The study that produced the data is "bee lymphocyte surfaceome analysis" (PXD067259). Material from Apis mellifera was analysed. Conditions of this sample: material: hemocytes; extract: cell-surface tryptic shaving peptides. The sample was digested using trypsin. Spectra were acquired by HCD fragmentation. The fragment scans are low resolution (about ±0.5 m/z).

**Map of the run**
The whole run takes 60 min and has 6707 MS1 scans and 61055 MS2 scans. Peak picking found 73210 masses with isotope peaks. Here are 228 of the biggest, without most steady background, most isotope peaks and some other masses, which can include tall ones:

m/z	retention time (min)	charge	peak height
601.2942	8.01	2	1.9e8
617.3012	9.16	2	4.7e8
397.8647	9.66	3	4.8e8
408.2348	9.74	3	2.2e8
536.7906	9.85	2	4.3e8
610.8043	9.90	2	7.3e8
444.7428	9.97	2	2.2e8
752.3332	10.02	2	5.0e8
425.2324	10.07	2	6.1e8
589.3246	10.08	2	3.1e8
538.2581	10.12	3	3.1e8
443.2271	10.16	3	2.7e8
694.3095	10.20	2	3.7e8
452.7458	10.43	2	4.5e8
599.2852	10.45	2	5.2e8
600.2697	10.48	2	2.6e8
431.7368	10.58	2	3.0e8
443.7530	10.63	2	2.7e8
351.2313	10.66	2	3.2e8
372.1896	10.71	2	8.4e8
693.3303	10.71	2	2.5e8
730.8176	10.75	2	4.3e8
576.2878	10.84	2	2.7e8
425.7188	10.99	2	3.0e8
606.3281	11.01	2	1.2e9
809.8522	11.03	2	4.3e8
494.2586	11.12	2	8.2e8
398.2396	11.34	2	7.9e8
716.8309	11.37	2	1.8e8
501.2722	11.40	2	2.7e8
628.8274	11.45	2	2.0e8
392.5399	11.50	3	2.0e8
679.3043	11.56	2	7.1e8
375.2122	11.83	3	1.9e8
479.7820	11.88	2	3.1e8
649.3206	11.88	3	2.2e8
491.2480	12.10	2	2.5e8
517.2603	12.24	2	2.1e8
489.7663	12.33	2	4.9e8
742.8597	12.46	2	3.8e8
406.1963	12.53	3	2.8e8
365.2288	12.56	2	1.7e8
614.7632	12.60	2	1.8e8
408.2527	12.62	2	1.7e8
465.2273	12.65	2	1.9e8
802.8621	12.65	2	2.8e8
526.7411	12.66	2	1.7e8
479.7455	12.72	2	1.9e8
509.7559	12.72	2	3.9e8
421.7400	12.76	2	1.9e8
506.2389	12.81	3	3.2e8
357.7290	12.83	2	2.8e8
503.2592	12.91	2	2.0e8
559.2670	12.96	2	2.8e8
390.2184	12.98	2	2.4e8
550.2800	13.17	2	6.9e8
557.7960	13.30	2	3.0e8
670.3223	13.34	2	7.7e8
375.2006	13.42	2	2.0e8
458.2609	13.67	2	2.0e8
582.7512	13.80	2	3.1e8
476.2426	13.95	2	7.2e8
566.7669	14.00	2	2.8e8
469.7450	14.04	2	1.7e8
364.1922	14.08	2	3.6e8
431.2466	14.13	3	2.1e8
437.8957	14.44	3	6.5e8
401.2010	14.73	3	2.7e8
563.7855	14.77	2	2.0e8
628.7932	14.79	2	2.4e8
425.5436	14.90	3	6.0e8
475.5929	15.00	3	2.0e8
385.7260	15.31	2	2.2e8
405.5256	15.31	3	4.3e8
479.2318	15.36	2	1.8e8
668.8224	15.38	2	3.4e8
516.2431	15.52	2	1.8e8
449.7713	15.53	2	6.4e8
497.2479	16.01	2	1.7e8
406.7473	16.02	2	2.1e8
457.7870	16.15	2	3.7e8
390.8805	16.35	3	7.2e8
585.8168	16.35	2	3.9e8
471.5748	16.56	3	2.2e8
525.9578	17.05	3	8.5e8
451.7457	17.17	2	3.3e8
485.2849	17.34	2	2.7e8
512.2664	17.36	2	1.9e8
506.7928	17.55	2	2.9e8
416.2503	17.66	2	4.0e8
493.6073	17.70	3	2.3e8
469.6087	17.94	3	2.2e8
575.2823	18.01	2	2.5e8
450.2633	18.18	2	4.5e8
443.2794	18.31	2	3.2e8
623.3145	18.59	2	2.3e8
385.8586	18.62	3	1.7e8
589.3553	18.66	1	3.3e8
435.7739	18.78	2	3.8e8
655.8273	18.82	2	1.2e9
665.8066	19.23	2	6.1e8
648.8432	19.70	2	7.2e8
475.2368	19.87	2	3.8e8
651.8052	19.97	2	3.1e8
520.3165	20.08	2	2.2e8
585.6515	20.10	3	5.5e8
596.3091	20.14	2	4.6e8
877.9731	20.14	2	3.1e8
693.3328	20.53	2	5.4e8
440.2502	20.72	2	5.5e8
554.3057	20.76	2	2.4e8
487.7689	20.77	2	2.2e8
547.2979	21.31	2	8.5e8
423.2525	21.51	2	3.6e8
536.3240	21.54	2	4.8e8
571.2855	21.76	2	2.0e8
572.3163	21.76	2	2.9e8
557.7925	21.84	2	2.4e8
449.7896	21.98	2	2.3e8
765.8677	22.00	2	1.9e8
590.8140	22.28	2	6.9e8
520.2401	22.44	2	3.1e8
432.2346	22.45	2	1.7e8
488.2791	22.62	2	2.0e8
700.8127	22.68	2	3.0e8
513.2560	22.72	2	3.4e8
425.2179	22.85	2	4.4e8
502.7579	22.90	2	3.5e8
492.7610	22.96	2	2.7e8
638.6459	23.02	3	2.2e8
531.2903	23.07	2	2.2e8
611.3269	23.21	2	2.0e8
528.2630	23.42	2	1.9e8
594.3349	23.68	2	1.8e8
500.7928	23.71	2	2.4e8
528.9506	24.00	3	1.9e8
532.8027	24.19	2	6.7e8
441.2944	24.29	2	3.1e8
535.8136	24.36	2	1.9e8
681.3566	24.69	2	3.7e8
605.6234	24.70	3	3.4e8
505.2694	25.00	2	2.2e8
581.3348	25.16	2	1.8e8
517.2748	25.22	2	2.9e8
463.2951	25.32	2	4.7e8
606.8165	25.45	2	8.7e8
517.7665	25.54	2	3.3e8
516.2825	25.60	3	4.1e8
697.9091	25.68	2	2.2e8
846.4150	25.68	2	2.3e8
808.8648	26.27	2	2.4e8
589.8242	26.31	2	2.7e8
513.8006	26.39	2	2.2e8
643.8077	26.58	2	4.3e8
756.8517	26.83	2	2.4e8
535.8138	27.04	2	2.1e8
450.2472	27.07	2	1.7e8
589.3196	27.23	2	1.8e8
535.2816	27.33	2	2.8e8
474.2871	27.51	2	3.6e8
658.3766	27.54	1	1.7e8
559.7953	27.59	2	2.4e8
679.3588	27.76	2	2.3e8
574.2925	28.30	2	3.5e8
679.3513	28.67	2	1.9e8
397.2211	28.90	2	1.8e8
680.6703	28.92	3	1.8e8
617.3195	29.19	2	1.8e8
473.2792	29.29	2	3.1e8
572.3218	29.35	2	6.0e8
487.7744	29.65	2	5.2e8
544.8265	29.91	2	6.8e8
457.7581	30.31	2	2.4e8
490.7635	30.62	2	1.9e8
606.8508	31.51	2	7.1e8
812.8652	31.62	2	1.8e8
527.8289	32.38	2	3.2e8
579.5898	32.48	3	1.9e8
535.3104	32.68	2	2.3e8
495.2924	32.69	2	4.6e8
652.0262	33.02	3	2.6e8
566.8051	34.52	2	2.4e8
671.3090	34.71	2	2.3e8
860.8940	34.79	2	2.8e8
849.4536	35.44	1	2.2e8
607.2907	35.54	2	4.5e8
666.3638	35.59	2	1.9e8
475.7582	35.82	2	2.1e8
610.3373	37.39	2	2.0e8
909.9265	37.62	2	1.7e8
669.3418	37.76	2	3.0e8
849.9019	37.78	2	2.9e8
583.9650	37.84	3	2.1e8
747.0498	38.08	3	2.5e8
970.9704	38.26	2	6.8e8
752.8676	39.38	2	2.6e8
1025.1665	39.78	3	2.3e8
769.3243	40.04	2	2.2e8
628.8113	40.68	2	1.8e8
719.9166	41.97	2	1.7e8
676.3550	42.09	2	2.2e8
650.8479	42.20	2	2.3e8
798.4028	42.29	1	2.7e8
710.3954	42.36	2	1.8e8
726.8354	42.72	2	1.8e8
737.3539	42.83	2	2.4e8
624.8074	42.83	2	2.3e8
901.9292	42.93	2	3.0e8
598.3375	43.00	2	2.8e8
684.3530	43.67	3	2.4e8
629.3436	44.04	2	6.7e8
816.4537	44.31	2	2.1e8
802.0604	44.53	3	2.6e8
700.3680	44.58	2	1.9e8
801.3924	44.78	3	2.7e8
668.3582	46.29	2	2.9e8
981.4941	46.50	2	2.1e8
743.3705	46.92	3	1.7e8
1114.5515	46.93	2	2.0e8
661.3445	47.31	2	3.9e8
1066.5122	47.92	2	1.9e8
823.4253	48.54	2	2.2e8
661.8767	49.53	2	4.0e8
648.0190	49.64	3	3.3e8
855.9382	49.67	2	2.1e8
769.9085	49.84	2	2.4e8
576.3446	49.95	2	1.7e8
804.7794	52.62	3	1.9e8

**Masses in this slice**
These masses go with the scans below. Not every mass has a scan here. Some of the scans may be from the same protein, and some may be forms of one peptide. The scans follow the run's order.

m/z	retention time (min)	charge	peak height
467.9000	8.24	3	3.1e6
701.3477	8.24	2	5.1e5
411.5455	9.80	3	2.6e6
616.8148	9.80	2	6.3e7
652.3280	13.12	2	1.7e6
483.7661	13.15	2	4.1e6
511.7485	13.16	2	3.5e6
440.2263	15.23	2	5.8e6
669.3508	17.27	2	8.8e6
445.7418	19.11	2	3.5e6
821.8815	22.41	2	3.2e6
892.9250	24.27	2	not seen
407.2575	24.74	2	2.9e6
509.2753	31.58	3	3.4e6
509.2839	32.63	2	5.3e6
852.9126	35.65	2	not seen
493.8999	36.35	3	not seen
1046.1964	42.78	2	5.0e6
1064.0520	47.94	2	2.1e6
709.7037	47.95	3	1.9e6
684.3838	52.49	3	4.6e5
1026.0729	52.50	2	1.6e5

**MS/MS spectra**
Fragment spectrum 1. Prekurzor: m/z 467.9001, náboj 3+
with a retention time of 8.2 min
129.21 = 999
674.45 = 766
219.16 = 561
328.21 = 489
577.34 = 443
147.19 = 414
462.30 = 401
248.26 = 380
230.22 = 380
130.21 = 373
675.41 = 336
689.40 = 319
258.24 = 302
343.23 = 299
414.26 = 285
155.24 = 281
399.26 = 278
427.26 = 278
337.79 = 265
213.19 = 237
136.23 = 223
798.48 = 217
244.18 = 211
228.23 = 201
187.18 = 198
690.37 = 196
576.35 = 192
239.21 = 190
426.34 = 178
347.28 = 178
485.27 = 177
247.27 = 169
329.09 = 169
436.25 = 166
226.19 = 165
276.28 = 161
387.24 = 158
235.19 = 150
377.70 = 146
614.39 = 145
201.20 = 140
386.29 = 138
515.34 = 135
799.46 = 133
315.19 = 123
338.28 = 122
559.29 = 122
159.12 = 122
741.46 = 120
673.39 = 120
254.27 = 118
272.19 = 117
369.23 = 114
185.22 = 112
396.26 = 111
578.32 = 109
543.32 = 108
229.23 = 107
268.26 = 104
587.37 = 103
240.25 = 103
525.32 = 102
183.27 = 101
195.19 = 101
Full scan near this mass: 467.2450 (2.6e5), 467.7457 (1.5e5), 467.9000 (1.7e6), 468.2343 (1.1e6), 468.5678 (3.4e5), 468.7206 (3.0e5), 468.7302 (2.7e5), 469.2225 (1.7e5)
ID: VKDAAENPDDVTK - 0.99
What each peak is: 129.21 is y1-H2O, 147.19 is y1, 228.23 is b2, 230.22 is y2-H2O, 248.26 is y2, 337.79 is y6²⁺, 343.23 is b3, 347.28 is y3, 396.26 is b4-H2O, 414.26 is b4, 462.30 is y4, 485.27 is b5, 559.29 is y5-H2O, 577.34 is y5, 578.32 is y5 M+1, 614.39 is b6, 674.45 is y6, 675.41 is y6 M+1

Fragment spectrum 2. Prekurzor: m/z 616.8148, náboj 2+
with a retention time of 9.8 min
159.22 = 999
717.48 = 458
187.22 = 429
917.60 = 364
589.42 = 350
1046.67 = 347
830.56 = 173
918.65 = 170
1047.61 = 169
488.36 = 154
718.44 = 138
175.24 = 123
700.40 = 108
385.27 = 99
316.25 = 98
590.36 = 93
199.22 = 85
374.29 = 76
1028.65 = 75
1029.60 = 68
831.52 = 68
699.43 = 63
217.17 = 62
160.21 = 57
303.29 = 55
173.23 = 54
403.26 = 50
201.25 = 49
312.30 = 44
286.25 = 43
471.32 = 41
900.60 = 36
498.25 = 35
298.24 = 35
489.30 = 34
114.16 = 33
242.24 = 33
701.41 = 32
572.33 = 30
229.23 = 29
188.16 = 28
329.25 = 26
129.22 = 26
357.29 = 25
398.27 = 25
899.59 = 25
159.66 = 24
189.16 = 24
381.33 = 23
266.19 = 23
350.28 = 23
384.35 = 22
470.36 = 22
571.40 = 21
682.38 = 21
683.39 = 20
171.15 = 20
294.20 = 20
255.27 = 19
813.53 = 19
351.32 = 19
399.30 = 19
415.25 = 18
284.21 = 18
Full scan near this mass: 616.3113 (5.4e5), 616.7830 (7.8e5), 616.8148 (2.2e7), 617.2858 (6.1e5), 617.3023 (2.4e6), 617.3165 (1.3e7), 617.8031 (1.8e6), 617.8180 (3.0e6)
ID: SVESLQTNAQR - 0.99
What each peak is: 159.22 is a2, 175.24 is y1, 187.22 is b2, 298.24 is b3-H2O, 303.29 is y2, 316.25 is b3, 357.29 is y3-NH3, 374.29 is y3, 385.27 is b4-H2O, 403.26 is b4, 470.36 is y4-H2O, 471.32 is y4-NH3, 488.36 is y4, 489.30 is y4 M+1, 571.40 is y5-H2O, 572.33 is y5-NH3, 589.42 is y5, 590.36 is y5 M+1, 699.43 is y6-H2O, 700.40 is y6-NH3, 701.41 is y6-NH3 M+1, 717.48 is y6, 718.44 is y6 M+1, 813.53 is y7-NH3, 830.56 is y7, 899.59 is y8-H2O, 900.60 is y8-NH3, 917.60 is y8, 918.65 is y8 M+1, 1028.65 is y9-H2O, 1046.67 is y9, 1047.61 is y9 M+1

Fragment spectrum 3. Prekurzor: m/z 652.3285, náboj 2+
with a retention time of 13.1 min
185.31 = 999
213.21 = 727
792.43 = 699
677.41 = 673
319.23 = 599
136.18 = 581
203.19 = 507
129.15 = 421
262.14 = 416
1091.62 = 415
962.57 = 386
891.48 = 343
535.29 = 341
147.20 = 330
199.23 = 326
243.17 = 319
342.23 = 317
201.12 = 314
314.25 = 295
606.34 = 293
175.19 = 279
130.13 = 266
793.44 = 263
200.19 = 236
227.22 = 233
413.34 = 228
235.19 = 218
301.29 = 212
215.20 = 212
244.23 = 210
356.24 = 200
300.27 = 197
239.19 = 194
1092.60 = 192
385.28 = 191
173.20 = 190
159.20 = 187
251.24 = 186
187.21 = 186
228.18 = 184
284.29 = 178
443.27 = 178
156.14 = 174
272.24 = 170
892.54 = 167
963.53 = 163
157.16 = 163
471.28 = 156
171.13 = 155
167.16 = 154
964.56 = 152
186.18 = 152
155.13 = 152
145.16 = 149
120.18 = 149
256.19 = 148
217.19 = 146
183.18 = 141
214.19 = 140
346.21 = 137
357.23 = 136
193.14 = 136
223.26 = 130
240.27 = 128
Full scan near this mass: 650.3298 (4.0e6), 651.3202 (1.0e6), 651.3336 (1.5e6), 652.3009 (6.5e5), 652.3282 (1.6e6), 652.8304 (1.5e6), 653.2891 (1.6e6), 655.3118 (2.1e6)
ID: VLEAVDAAGSESR - 0.99
What each peak is: 175.19 is y1, 185.31 is a2, 213.21 is b2, 262.14 is y2, 314.25 is a3, 342.23 is b3, 385.28 is a4, 413.34 is b4, 535.29 is y5, 606.34 is y6, 677.41 is y7, 792.43 is y8, 793.44 is y8 M+1, 891.48 is y9, 892.54 is y9 M+1, 962.57 is y10, 963.53 is y10 M+1, 1091.62 is y11, 1092.60 is y11 M+1

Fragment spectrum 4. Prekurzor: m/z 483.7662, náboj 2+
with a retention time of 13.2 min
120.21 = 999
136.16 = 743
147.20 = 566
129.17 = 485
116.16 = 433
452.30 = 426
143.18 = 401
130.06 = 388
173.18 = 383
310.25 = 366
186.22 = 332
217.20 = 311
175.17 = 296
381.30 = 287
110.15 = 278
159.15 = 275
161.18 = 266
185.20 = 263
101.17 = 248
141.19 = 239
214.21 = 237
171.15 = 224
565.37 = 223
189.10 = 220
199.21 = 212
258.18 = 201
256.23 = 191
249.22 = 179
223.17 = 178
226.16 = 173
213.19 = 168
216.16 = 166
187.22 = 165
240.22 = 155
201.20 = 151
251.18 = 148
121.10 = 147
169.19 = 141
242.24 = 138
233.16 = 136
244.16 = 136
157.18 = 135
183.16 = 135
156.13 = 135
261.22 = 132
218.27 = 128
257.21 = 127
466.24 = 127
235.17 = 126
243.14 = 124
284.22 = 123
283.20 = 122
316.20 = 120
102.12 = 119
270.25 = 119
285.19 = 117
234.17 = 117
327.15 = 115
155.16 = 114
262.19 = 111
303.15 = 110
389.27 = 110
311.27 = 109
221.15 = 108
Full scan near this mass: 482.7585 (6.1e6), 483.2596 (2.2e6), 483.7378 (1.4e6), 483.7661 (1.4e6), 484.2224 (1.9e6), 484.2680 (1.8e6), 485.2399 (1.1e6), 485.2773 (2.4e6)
ID: STNVIAAYK - 0.95
What each peak is: 129.17 is y1-H2O, 136.16 is immonium Y, 147.20 is y1, 161.18 is a2, 171.15 is b2-H2O, 189.10 is b2, 303.15 is b3, 310.25 is y2, 381.30 is y3, 452.30 is y4, 565.37 is y5

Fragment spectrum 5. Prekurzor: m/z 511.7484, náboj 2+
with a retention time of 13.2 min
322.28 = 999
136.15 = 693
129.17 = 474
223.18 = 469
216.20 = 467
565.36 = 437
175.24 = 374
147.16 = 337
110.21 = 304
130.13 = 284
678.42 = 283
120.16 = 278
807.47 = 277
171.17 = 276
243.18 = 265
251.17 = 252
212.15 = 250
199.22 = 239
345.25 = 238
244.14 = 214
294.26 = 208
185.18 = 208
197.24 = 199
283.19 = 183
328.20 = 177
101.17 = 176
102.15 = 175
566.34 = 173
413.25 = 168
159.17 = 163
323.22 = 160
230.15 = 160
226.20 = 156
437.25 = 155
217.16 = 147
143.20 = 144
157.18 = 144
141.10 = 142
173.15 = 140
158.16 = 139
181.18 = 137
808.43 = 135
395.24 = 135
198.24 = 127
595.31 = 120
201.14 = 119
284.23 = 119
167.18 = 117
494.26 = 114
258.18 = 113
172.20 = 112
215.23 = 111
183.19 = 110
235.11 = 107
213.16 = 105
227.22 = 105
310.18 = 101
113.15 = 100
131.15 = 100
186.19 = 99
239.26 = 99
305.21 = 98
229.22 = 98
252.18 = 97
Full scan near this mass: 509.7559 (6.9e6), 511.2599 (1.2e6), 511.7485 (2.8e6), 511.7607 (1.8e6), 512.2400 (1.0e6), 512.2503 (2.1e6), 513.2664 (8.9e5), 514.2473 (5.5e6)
ID: TNEIQDFR - 0.99
What each peak is: 120.16 is immonium F, 157.18 is y1-H2O, 175.24 is y1, 199.22 is b2-NH3, 216.20 is b2, 283.19 is y4²⁺, 305.21 is y2-NH3, 322.28 is y2, 328.20 is b3-NH3, 345.25 is b3, 437.25 is y3, 565.36 is y4, 566.34 is y4 M+1, 678.42 is y5, 807.47 is y6, 808.43 is y6 M+1

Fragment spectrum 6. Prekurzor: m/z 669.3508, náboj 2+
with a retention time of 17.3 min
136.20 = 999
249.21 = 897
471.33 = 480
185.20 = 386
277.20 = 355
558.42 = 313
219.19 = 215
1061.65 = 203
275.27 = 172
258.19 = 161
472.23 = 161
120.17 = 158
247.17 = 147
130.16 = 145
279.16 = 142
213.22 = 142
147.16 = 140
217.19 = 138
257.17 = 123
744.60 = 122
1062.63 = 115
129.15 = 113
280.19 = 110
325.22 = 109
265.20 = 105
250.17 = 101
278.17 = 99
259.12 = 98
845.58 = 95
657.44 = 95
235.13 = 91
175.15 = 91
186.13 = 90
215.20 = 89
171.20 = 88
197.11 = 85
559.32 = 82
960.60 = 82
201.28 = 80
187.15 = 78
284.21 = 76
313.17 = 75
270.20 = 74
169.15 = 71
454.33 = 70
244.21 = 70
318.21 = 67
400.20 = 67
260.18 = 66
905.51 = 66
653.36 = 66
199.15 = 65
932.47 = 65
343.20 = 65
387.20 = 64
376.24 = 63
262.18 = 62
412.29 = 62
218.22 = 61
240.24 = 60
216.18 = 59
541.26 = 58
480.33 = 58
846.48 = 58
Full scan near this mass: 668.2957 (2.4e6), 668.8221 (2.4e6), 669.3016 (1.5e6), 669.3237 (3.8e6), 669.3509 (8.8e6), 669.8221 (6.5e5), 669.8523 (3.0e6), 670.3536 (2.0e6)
ID: YLTDTSVSPVQK - 0.99
What each peak is: 129.15 is y1-H2O, 130.16 is y1-NH3, 147.16 is y1, 249.21 is a2, 257.17 is y2-H2O, 258.19 is y2-NH3, 275.27 is y2, 277.20 is b2, 454.33 is y4-NH3, 471.33 is y4, 472.23 is y4 M+1, 558.42 is y5, 559.32 is y5 M+1, 653.36 is a6, 657.44 is y6, 744.60 is y7, 845.58 is y8, 846.48 is y8 M+1, 960.60 is y9, 1061.65 is y10, 1062.63 is y10 M+1

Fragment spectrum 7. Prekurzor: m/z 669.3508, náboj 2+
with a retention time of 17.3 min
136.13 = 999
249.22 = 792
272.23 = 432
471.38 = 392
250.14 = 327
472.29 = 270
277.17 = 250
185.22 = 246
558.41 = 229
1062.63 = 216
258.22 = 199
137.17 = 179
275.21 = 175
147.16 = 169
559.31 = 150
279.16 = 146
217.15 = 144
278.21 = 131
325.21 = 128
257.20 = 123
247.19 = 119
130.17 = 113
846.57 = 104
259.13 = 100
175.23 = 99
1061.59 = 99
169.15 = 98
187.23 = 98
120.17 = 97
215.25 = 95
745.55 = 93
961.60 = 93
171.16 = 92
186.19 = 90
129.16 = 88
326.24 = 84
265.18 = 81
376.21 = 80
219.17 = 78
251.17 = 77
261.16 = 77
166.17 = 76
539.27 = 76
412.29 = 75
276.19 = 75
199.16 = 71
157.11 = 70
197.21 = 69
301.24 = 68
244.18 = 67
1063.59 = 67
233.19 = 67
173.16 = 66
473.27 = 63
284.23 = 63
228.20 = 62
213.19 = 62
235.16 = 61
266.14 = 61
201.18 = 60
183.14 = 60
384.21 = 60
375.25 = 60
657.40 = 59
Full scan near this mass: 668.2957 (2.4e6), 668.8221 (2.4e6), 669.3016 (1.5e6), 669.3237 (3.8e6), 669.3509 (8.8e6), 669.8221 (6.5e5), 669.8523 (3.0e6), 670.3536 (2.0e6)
Same precursor as scan 6 and at about the same time. The peaks in common include scan 6's b2, y1, y2, y4, y5, y6 and y10.
ID: YLTDTSVSPVQK - 0.99
What each peak is: 129.16 is y1-H2O, 130.17 is y1-NH3, 147.16 is y1, 249.22 is a2, 257.20 is y2-H2O, 258.22 is y2-NH3, 275.21 is y2, 277.17 is b2, 471.38 is y4, 558.41 is y5, 657.40 is y6, 1061.59 is y10, 1063.59 is b10

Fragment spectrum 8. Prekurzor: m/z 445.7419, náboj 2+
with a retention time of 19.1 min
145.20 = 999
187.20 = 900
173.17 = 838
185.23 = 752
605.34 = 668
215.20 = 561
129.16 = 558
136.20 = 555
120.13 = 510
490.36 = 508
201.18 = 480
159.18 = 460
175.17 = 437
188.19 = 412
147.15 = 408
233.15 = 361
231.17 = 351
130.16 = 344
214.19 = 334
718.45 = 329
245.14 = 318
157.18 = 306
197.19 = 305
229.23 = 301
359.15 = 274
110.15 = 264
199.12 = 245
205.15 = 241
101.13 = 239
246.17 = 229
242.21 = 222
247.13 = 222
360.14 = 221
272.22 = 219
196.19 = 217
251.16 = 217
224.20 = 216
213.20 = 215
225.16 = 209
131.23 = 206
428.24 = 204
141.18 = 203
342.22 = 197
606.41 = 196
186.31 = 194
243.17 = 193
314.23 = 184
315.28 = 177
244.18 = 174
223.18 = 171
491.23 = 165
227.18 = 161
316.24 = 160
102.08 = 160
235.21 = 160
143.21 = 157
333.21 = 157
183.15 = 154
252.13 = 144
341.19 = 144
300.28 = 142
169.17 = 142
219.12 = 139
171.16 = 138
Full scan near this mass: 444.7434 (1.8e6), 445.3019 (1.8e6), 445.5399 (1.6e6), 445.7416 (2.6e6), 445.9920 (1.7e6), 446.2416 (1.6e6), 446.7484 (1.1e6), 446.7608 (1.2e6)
ID: TAIDMIAR - 0.99
What each peak is: 145.20 is a2, 157.18 is y1-H2O, 173.17 is b2, 175.17 is y1, 246.17 is y2, 342.22 is y3-NH3, 359.15 is y3, 490.36 is y4, 491.23 is y4 M+1, 605.34 is y5, 606.41 is y5 M+1, 718.45 is y6

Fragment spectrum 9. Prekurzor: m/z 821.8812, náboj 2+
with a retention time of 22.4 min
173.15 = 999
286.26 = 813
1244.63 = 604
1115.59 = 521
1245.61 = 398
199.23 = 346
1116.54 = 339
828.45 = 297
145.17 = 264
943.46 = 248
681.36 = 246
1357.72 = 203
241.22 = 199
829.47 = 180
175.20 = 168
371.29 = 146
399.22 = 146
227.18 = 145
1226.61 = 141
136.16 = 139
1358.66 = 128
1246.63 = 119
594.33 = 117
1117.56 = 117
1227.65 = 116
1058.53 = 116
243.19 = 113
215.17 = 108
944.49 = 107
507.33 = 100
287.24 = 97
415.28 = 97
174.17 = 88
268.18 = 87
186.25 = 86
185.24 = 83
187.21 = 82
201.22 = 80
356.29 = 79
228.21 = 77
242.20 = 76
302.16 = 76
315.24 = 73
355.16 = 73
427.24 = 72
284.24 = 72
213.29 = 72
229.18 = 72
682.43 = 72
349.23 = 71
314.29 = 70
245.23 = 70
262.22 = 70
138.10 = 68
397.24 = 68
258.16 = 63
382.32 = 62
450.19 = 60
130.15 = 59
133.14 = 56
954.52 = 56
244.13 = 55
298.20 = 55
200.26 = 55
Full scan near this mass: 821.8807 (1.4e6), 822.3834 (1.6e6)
ID: TALIEGDDFSSGTSSR - 0.99
What each peak is: 145.17 is a2, 173.15 is b2, 175.20 is y1, 245.23 is y2-NH3, 258.16 is a3, 262.22 is y2, 268.18 is b3-H2O, 286.26 is b3, 349.23 is y3, 371.29 is a4, 382.32 is b4-NH3, 399.22 is b4, 450.19 is y4, 507.33 is y5, 594.33 is y6, 681.36 is y7, 828.45 is y8, 829.47 is y8 M+1, 943.46 is y9, 1058.53 is y10, 1115.59 is y11, 1116.54 is y11 M+1, 1226.61 is y12-H2O, 1227.65 is y12-H2O M+1, 1244.63 is y12, 1245.61 is y12 M+1, 1357.72 is y13, 1358.66 is y13 M+1

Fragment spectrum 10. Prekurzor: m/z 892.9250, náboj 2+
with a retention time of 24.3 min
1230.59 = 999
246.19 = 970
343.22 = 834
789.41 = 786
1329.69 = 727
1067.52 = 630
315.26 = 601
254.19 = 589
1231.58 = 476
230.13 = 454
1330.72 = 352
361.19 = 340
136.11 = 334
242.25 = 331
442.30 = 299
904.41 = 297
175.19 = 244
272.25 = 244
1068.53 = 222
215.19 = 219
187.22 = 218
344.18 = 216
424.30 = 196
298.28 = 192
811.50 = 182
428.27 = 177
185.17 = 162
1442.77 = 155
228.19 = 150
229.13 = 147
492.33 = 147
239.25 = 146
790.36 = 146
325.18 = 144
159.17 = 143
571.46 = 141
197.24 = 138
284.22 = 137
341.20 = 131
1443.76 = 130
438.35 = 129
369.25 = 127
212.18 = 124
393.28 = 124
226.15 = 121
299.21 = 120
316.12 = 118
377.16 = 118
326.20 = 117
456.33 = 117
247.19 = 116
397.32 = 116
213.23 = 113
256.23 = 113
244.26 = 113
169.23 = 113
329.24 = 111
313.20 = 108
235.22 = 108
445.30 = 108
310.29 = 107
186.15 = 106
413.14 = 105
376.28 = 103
ID: LTGAIVYYDGQQDDAR - 0.99
What each peak is: 136.11 is immonium Y, 175.19 is y1, 187.22 is a2, 197.24 is b2-H2O, 215.19 is b2, 228.19 is y2-H2O, 244.26 is a3, 246.19 is y2, 254.19 is b3-H2O, 272.25 is b3, 315.26 is a4, 325.18 is b4-H2O, 343.22 is b4, 361.19 is y3, 428.27 is a5, 438.35 is b5-H2O, 456.33 is b5, 789.41 is y7, 790.36 is y7 M+1, 904.41 is y8, 1067.52 is y9, 1068.53 is y9 M+1, 1230.59 is y10, 1231.58 is y10 M+1, 1329.69 is y11, 1330.72 is y11 M+1, 1442.77 is y12, 1443.76 is y12 M+1

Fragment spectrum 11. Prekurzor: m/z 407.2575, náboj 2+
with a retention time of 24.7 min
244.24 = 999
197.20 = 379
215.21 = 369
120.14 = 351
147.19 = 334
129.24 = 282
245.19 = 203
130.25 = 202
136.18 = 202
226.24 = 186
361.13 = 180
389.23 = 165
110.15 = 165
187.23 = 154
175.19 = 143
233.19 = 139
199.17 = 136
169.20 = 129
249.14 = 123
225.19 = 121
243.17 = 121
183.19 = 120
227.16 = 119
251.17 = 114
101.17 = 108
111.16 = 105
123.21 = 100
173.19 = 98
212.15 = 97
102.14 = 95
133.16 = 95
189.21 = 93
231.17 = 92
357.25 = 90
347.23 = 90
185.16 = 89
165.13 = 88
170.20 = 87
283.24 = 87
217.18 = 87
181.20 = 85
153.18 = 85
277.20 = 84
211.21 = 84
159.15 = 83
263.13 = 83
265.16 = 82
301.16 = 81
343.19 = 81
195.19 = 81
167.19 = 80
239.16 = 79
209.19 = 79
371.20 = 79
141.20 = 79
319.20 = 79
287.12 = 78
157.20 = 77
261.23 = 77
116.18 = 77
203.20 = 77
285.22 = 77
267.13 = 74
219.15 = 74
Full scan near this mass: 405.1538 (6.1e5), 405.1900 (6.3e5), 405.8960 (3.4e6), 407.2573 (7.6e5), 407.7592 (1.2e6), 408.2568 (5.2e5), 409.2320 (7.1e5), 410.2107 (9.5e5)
ID: ELLTIPK - 0.70
What each peak is: 147.19 is y1, 215.21 is a2, 225.19 is b2-H2O, 243.17 is b2, 244.24 is y2, 357.25 is y3

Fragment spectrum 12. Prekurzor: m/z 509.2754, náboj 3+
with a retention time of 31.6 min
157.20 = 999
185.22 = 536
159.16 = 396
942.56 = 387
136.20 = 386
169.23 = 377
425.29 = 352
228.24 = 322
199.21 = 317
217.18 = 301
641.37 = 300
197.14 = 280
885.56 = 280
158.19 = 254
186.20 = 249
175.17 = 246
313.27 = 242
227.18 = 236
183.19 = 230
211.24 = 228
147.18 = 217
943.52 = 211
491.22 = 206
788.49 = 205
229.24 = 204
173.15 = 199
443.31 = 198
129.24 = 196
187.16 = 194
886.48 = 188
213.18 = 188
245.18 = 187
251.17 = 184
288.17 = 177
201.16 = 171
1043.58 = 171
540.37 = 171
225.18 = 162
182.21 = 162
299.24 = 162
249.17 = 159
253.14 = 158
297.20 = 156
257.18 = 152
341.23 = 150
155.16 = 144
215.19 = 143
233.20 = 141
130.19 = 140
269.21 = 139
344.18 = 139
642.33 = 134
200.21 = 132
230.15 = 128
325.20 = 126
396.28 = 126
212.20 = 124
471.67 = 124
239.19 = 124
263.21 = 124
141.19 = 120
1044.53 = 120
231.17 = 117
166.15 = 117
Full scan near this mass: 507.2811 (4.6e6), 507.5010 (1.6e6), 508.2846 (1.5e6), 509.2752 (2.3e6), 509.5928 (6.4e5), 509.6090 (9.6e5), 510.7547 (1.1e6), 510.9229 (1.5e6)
ID: AIINATGPFTDHIR - 0.99
What each peak is: 157.20 is a2 or y1-H2O, 175.17 is y1, 185.22 is b2, 213.18 is y3²⁺, 288.17 is y2, 425.29 is y3, 443.31 is y7²⁺ or b9²⁺, 540.37 is y4, 641.37 is y5, 642.33 is y5 M+1, 788.49 is y6, 885.56 is y7 or b9, 942.56 is y8, 943.52 is y8 M+1, 1043.58 is y9, 1044.53 is y9 M+1

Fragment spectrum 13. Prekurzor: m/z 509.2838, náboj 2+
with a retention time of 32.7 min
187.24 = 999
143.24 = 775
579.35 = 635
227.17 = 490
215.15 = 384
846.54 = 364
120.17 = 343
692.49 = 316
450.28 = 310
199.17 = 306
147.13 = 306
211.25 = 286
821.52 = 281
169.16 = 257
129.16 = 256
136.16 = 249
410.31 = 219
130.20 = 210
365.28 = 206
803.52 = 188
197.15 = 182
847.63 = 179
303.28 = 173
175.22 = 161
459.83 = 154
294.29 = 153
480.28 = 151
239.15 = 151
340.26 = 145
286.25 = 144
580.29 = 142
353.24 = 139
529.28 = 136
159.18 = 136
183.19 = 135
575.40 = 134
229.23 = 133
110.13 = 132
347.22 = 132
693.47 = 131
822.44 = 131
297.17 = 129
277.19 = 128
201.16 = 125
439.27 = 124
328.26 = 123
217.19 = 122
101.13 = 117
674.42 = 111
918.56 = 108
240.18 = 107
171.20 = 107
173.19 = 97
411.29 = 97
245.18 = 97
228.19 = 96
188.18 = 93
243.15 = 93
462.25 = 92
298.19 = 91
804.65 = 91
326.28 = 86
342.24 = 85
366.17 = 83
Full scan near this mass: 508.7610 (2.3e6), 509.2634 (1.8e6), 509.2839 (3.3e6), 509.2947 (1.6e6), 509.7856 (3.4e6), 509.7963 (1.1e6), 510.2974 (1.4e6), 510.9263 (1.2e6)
ID: VPEIVDAFK - 0.99
What each peak is: 120.17 is immonium F, 129.16 is y1-H2O, 147.13 is y1, 169.16 is a2, 197.15 is b2, 277.19 is y2-NH3, 294.29 is y2, 326.28 is b3, 365.28 is y3, 439.27 is b4, 459.83 is y8²⁺, 462.25 is y4-H2O, 480.28 is y4, 579.35 is y5, 580.29 is y5 M+1, 674.42 is y6-H2O, 692.49 is y6, 693.47 is y6 M+1, 821.52 is y7, 822.44 is y7 M+1, 918.56 is y8

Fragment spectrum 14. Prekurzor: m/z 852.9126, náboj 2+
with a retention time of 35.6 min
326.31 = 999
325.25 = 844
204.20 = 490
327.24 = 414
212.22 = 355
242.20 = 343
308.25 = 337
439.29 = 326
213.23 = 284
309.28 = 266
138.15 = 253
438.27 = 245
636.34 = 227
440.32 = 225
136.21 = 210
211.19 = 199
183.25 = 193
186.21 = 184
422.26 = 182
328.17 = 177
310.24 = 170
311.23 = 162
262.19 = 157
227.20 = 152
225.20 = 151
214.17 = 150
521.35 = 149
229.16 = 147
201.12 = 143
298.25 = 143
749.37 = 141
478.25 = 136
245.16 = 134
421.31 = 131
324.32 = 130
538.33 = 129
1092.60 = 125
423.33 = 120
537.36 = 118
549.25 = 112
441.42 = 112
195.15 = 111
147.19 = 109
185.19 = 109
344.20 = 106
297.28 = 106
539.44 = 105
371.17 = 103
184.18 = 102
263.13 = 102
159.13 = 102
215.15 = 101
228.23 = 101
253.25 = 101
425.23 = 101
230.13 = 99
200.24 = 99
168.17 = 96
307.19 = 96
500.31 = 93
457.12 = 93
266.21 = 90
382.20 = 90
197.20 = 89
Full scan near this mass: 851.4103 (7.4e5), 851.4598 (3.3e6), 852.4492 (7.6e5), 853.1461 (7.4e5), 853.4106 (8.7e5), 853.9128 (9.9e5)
ID: LQEEIDEVLSASEDK - 0.90
What each peak is: 147.19 is y1, 225.20 is b2-NH3, 242.20 is b2, 245.16 is y2-NH3, 262.19 is y2, 371.17 is b3, 478.25 is y4, 500.31 is b4, 549.25 is y5, 636.34 is y6, 749.37 is y7, 1092.60 is y10

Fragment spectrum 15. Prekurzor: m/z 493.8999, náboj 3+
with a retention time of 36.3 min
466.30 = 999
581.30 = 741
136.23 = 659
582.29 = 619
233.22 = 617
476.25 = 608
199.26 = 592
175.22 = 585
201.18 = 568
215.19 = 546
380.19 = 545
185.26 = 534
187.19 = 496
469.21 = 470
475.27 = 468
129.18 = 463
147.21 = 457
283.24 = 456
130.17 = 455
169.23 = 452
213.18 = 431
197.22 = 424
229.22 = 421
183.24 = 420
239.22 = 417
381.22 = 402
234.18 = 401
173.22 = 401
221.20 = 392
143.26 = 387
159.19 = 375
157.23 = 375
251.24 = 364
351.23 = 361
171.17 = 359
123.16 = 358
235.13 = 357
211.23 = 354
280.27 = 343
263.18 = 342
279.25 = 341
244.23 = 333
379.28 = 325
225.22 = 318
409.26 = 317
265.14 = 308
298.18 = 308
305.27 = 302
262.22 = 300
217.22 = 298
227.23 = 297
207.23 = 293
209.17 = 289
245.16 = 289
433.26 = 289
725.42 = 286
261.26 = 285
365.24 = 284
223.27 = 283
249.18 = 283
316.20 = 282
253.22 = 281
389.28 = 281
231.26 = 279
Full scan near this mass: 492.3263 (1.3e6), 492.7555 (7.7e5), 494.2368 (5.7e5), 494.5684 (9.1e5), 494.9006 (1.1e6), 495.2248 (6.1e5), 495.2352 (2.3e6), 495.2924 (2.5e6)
ID: THDDLFGLDGSFR - 0.99
What each peak is: 175.22 is y1, 211.23 is a2, 239.22 is b2, 365.24 is b6²⁺, 409.26 is y3, 466.30 is y4, 469.21 is b4, 581.30 is y5

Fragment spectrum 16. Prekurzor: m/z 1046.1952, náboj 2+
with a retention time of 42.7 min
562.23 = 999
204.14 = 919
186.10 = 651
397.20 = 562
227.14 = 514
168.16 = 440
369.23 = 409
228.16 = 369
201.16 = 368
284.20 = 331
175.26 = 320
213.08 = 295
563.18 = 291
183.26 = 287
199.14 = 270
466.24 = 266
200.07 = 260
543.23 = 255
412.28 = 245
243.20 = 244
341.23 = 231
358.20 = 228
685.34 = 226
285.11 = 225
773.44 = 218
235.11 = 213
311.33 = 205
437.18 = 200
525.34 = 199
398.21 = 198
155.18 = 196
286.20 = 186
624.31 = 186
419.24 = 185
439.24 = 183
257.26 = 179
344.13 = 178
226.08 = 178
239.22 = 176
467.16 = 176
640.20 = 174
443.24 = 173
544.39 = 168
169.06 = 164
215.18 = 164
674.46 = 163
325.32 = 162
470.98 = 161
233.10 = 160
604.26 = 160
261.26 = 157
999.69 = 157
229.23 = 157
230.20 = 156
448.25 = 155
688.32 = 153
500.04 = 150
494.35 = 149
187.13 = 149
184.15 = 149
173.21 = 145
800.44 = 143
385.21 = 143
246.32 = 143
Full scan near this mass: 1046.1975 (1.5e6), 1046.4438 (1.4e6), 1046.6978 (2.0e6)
ID: not identified

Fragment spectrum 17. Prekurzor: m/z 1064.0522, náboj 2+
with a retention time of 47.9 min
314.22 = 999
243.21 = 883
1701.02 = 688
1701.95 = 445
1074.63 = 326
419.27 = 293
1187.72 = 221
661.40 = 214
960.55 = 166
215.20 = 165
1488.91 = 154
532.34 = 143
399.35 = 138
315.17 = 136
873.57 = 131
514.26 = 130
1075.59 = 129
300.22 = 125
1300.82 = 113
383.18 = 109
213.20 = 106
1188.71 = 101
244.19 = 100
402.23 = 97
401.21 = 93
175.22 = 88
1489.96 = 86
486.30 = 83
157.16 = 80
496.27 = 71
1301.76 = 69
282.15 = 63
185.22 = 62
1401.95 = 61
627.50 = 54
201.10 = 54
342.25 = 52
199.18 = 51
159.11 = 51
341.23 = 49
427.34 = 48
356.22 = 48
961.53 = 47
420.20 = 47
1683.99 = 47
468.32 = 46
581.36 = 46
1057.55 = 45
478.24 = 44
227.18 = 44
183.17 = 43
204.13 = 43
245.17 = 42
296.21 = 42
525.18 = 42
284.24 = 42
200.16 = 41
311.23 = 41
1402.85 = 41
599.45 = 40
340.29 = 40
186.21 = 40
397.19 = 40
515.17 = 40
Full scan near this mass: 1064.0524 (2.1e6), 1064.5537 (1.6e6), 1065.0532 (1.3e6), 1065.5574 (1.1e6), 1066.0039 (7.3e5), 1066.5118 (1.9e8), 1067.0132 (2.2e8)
ID: LEAIPDSTLINSPDEIPFR - 0.99
What each peak is: 157.16 is y1-H2O, 175.22 is y1, 215.20 is a2, 243.21 is b2, 296.21 is b3-H2O, 314.22 is b3, 399.35 is a4, 402.23 is y3-NH3, 419.27 is y3, 420.20 is y3 M+1, 427.34 is b4, 496.27 is a5, 532.34 is y4, 661.40 is y5, 873.57 is y7, 960.55 is y8, 961.53 is y8 M+1, 1057.55 is y9-NH3, 1074.63 is y9, 1075.59 is y9 M+1, 1187.72 is y10, 1188.71 is y10 M+1, 1300.82 is y11, 1301.76 is y11 M+1, 1401.95 is y12, 1402.85 is y12 M+1, 1488.91 is y13, 1489.96 is y13 M+1, 1683.99 is y15-NH3, 1701.02 is y15, 1701.95 is y15 M+1

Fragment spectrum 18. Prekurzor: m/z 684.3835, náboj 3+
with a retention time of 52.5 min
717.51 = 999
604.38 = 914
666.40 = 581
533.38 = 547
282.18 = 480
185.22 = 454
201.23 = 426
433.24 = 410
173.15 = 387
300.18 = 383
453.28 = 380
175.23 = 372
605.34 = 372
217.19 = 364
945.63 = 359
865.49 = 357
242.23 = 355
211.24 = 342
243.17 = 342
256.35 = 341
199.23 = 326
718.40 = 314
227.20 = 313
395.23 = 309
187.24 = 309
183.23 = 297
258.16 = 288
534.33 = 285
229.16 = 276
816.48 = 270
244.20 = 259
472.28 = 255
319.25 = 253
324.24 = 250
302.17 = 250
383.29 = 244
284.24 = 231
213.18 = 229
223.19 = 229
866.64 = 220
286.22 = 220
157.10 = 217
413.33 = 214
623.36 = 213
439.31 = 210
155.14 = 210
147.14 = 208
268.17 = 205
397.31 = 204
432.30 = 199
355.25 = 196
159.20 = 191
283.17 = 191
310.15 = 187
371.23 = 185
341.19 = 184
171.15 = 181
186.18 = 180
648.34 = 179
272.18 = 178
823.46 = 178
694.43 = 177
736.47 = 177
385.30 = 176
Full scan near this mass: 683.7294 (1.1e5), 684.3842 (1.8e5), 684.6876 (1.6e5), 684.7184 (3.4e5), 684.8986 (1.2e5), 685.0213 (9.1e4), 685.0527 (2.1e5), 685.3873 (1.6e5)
ID: DPSLPLLELQEVIATISGR - 0.99
What each peak is: 175.23 is y1, 185.22 is a2, 213.18 is b2, 272.18 is a3, 282.18 is b3-H2O, 300.18 is b3, 302.17 is y3-NH3, 319.25 is y3, 385.30 is a4, 395.23 is b4-H2O, 413.33 is b4, 432.30 is y4, 533.38 is y5, 604.38 is y6, 605.34 is y6 M+1, 623.36 is b6, 717.51 is y7, 718.40 is y7 M+1, 736.47 is b7, 816.48 is y8, 865.49 is b8, 866.64 is b8 M+1, 945.63 is y9

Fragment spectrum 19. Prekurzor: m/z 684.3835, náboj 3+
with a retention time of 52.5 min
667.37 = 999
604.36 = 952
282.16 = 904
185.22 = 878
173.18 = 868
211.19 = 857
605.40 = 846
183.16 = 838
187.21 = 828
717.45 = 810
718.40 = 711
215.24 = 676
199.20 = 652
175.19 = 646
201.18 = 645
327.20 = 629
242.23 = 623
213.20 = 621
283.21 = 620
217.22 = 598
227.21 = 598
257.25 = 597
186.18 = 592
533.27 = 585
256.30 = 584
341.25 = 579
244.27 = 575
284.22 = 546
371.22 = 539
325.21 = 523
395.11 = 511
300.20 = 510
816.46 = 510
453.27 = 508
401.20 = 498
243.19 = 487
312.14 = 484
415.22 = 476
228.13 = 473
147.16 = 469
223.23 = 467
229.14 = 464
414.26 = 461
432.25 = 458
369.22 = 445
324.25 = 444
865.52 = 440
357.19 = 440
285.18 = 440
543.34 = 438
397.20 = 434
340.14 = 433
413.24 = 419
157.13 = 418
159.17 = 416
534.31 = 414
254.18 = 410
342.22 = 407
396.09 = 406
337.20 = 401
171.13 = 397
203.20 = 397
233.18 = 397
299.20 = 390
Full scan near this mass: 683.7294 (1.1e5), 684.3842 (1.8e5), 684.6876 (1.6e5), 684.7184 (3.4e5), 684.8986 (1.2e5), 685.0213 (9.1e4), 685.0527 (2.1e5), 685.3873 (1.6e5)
The same precursor as scan 18 and at about the same time. Recurring here: that scan's b4, b8, y1, y4, y5, y6, y7 and y8.
ID: DPSLPLLELQEVIATISGR - 0.99
What each peak is: 157.13 is y1-H2O, 175.19 is y1, 213.20 is b2, 300.20 is b3, 413.24 is b4, 432.25 is y4, 533.27 is y5, 604.36 is y6, 717.45 is y7, 816.46 is y8, 865.52 is b8

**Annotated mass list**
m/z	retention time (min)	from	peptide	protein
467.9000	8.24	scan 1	VKDAAENPDDVTK	60S ribosomal protein L13 (A0A7M7RBV3)
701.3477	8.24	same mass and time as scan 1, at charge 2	VKDAAENPDDVTK	60S ribosomal protein L13 (A0A7M7RBV3)
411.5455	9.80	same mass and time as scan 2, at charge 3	SVESLQTNAQR	60S ribosomal protein L13 (A0A7M7RBV3)
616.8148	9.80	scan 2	SVESLQTNAQR	60S ribosomal protein L13 (A0A7M7RBV3)
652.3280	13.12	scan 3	VLEAVDAAGSESR	Acetyl-CoA carboxylase isoform X1 (A0A7M7LRT4)
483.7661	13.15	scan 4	STNVIAAYK	Uncharacterized protein C05D11.1 isoform X1 (A0A7M7LR88)
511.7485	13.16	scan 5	TNEIQDFR	Uncharacterized protein C05D11.1 isoform X1 (A0A7M7LR88)
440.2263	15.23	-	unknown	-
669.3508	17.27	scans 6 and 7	YLTDTSVSPVQK	Uncharacterized protein C05D11.1 isoform X1 (A0A7M7LR88)
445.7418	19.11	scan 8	TAIDMIAR	Glycerol-3-phosphate dehydrogenase (A0A7M7MM53)
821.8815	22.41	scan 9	TALIEGDDFSSGTSSR	Glycerol-3-phosphate dehydrogenase (A0A7M7MM53)
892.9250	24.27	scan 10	LTGAIVYYDGQQDDAR	Glycerol-3-phosphate dehydrogenase (A0A7M7MM53)
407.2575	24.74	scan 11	ELLTIPK (uncertain)	Uncharacterized protein C05D11.1 isoform X1 (A0A7M7LR88), if the peptide is right
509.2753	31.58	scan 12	AIINATGPFTDHIR	Glycerol-3-phosphate dehydrogenase (A0A7M7MM53)
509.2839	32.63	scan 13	VPEIVDAFK	Uncharacterized protein C05D11.1 isoform X1 (A0A7M7LR88)
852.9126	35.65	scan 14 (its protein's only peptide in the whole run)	LQEEIDEVLSASEDK	Cytochrome P450 9e2 (A0A7M7GTV9) (rests on one peptide)
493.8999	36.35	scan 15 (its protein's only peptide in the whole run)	THDDLFGLDGSFR	Alpha-tocopherol transfer protein-like (A0A7M7RA90) (rests on one peptide)
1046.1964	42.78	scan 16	unknown	-
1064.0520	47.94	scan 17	LEAIPDSTLINSPDEIPFR	Uncharacterized protein C05D11.1 isoform X1 (A0A7M7LR88)
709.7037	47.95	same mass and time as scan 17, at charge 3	LEAIPDSTLINSPDEIPFR	Uncharacterized protein C05D11.1 isoform X1 (A0A7M7LR88)
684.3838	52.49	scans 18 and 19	DPSLPLLELQEVIATISGR	Acetyl-CoA carboxylase isoform X1 (A0A7M7LRT4)
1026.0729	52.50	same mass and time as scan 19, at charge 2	DPSLPLLELQEVIATISGR	Acetyl-CoA carboxylase isoform X1 (A0A7M7LRT4)

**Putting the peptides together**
- Scans 1 and 2: 2 peptides of 60S ribosomal protein L13 (552517, A0A7M7RBV3). These scans cover residues 104-114 and 198-210 of its 219 residues.
- Scans 3, 18 and 19: 2 peptides of Acetyl-CoA carboxylase isoform X1 (LOC552286, A0A7M7LRT4). These scans cover residues 975-993 and 1321-1333 of its 2423 residues.
- Scans 4, 5, 6, 7, 13 and 17: 5 peptides of Uncharacterized protein C05D11.1 isoform X1 (LOC411714, A0A7M7LR88). These scans cover residues 315-326, 431-438, 795-813, 890-898 and 999-1007 of its 1028 residues. Scan 11 may belong here too.
- Scans 8, 9, 10 and 12: 4 peptides of Glycerol-3-phosphate dehydrogenase (LOC551904, A0A7M7MM53). These scans cover residues 85-100, 202-217, 274-287 and 537-544 of its 753 residues.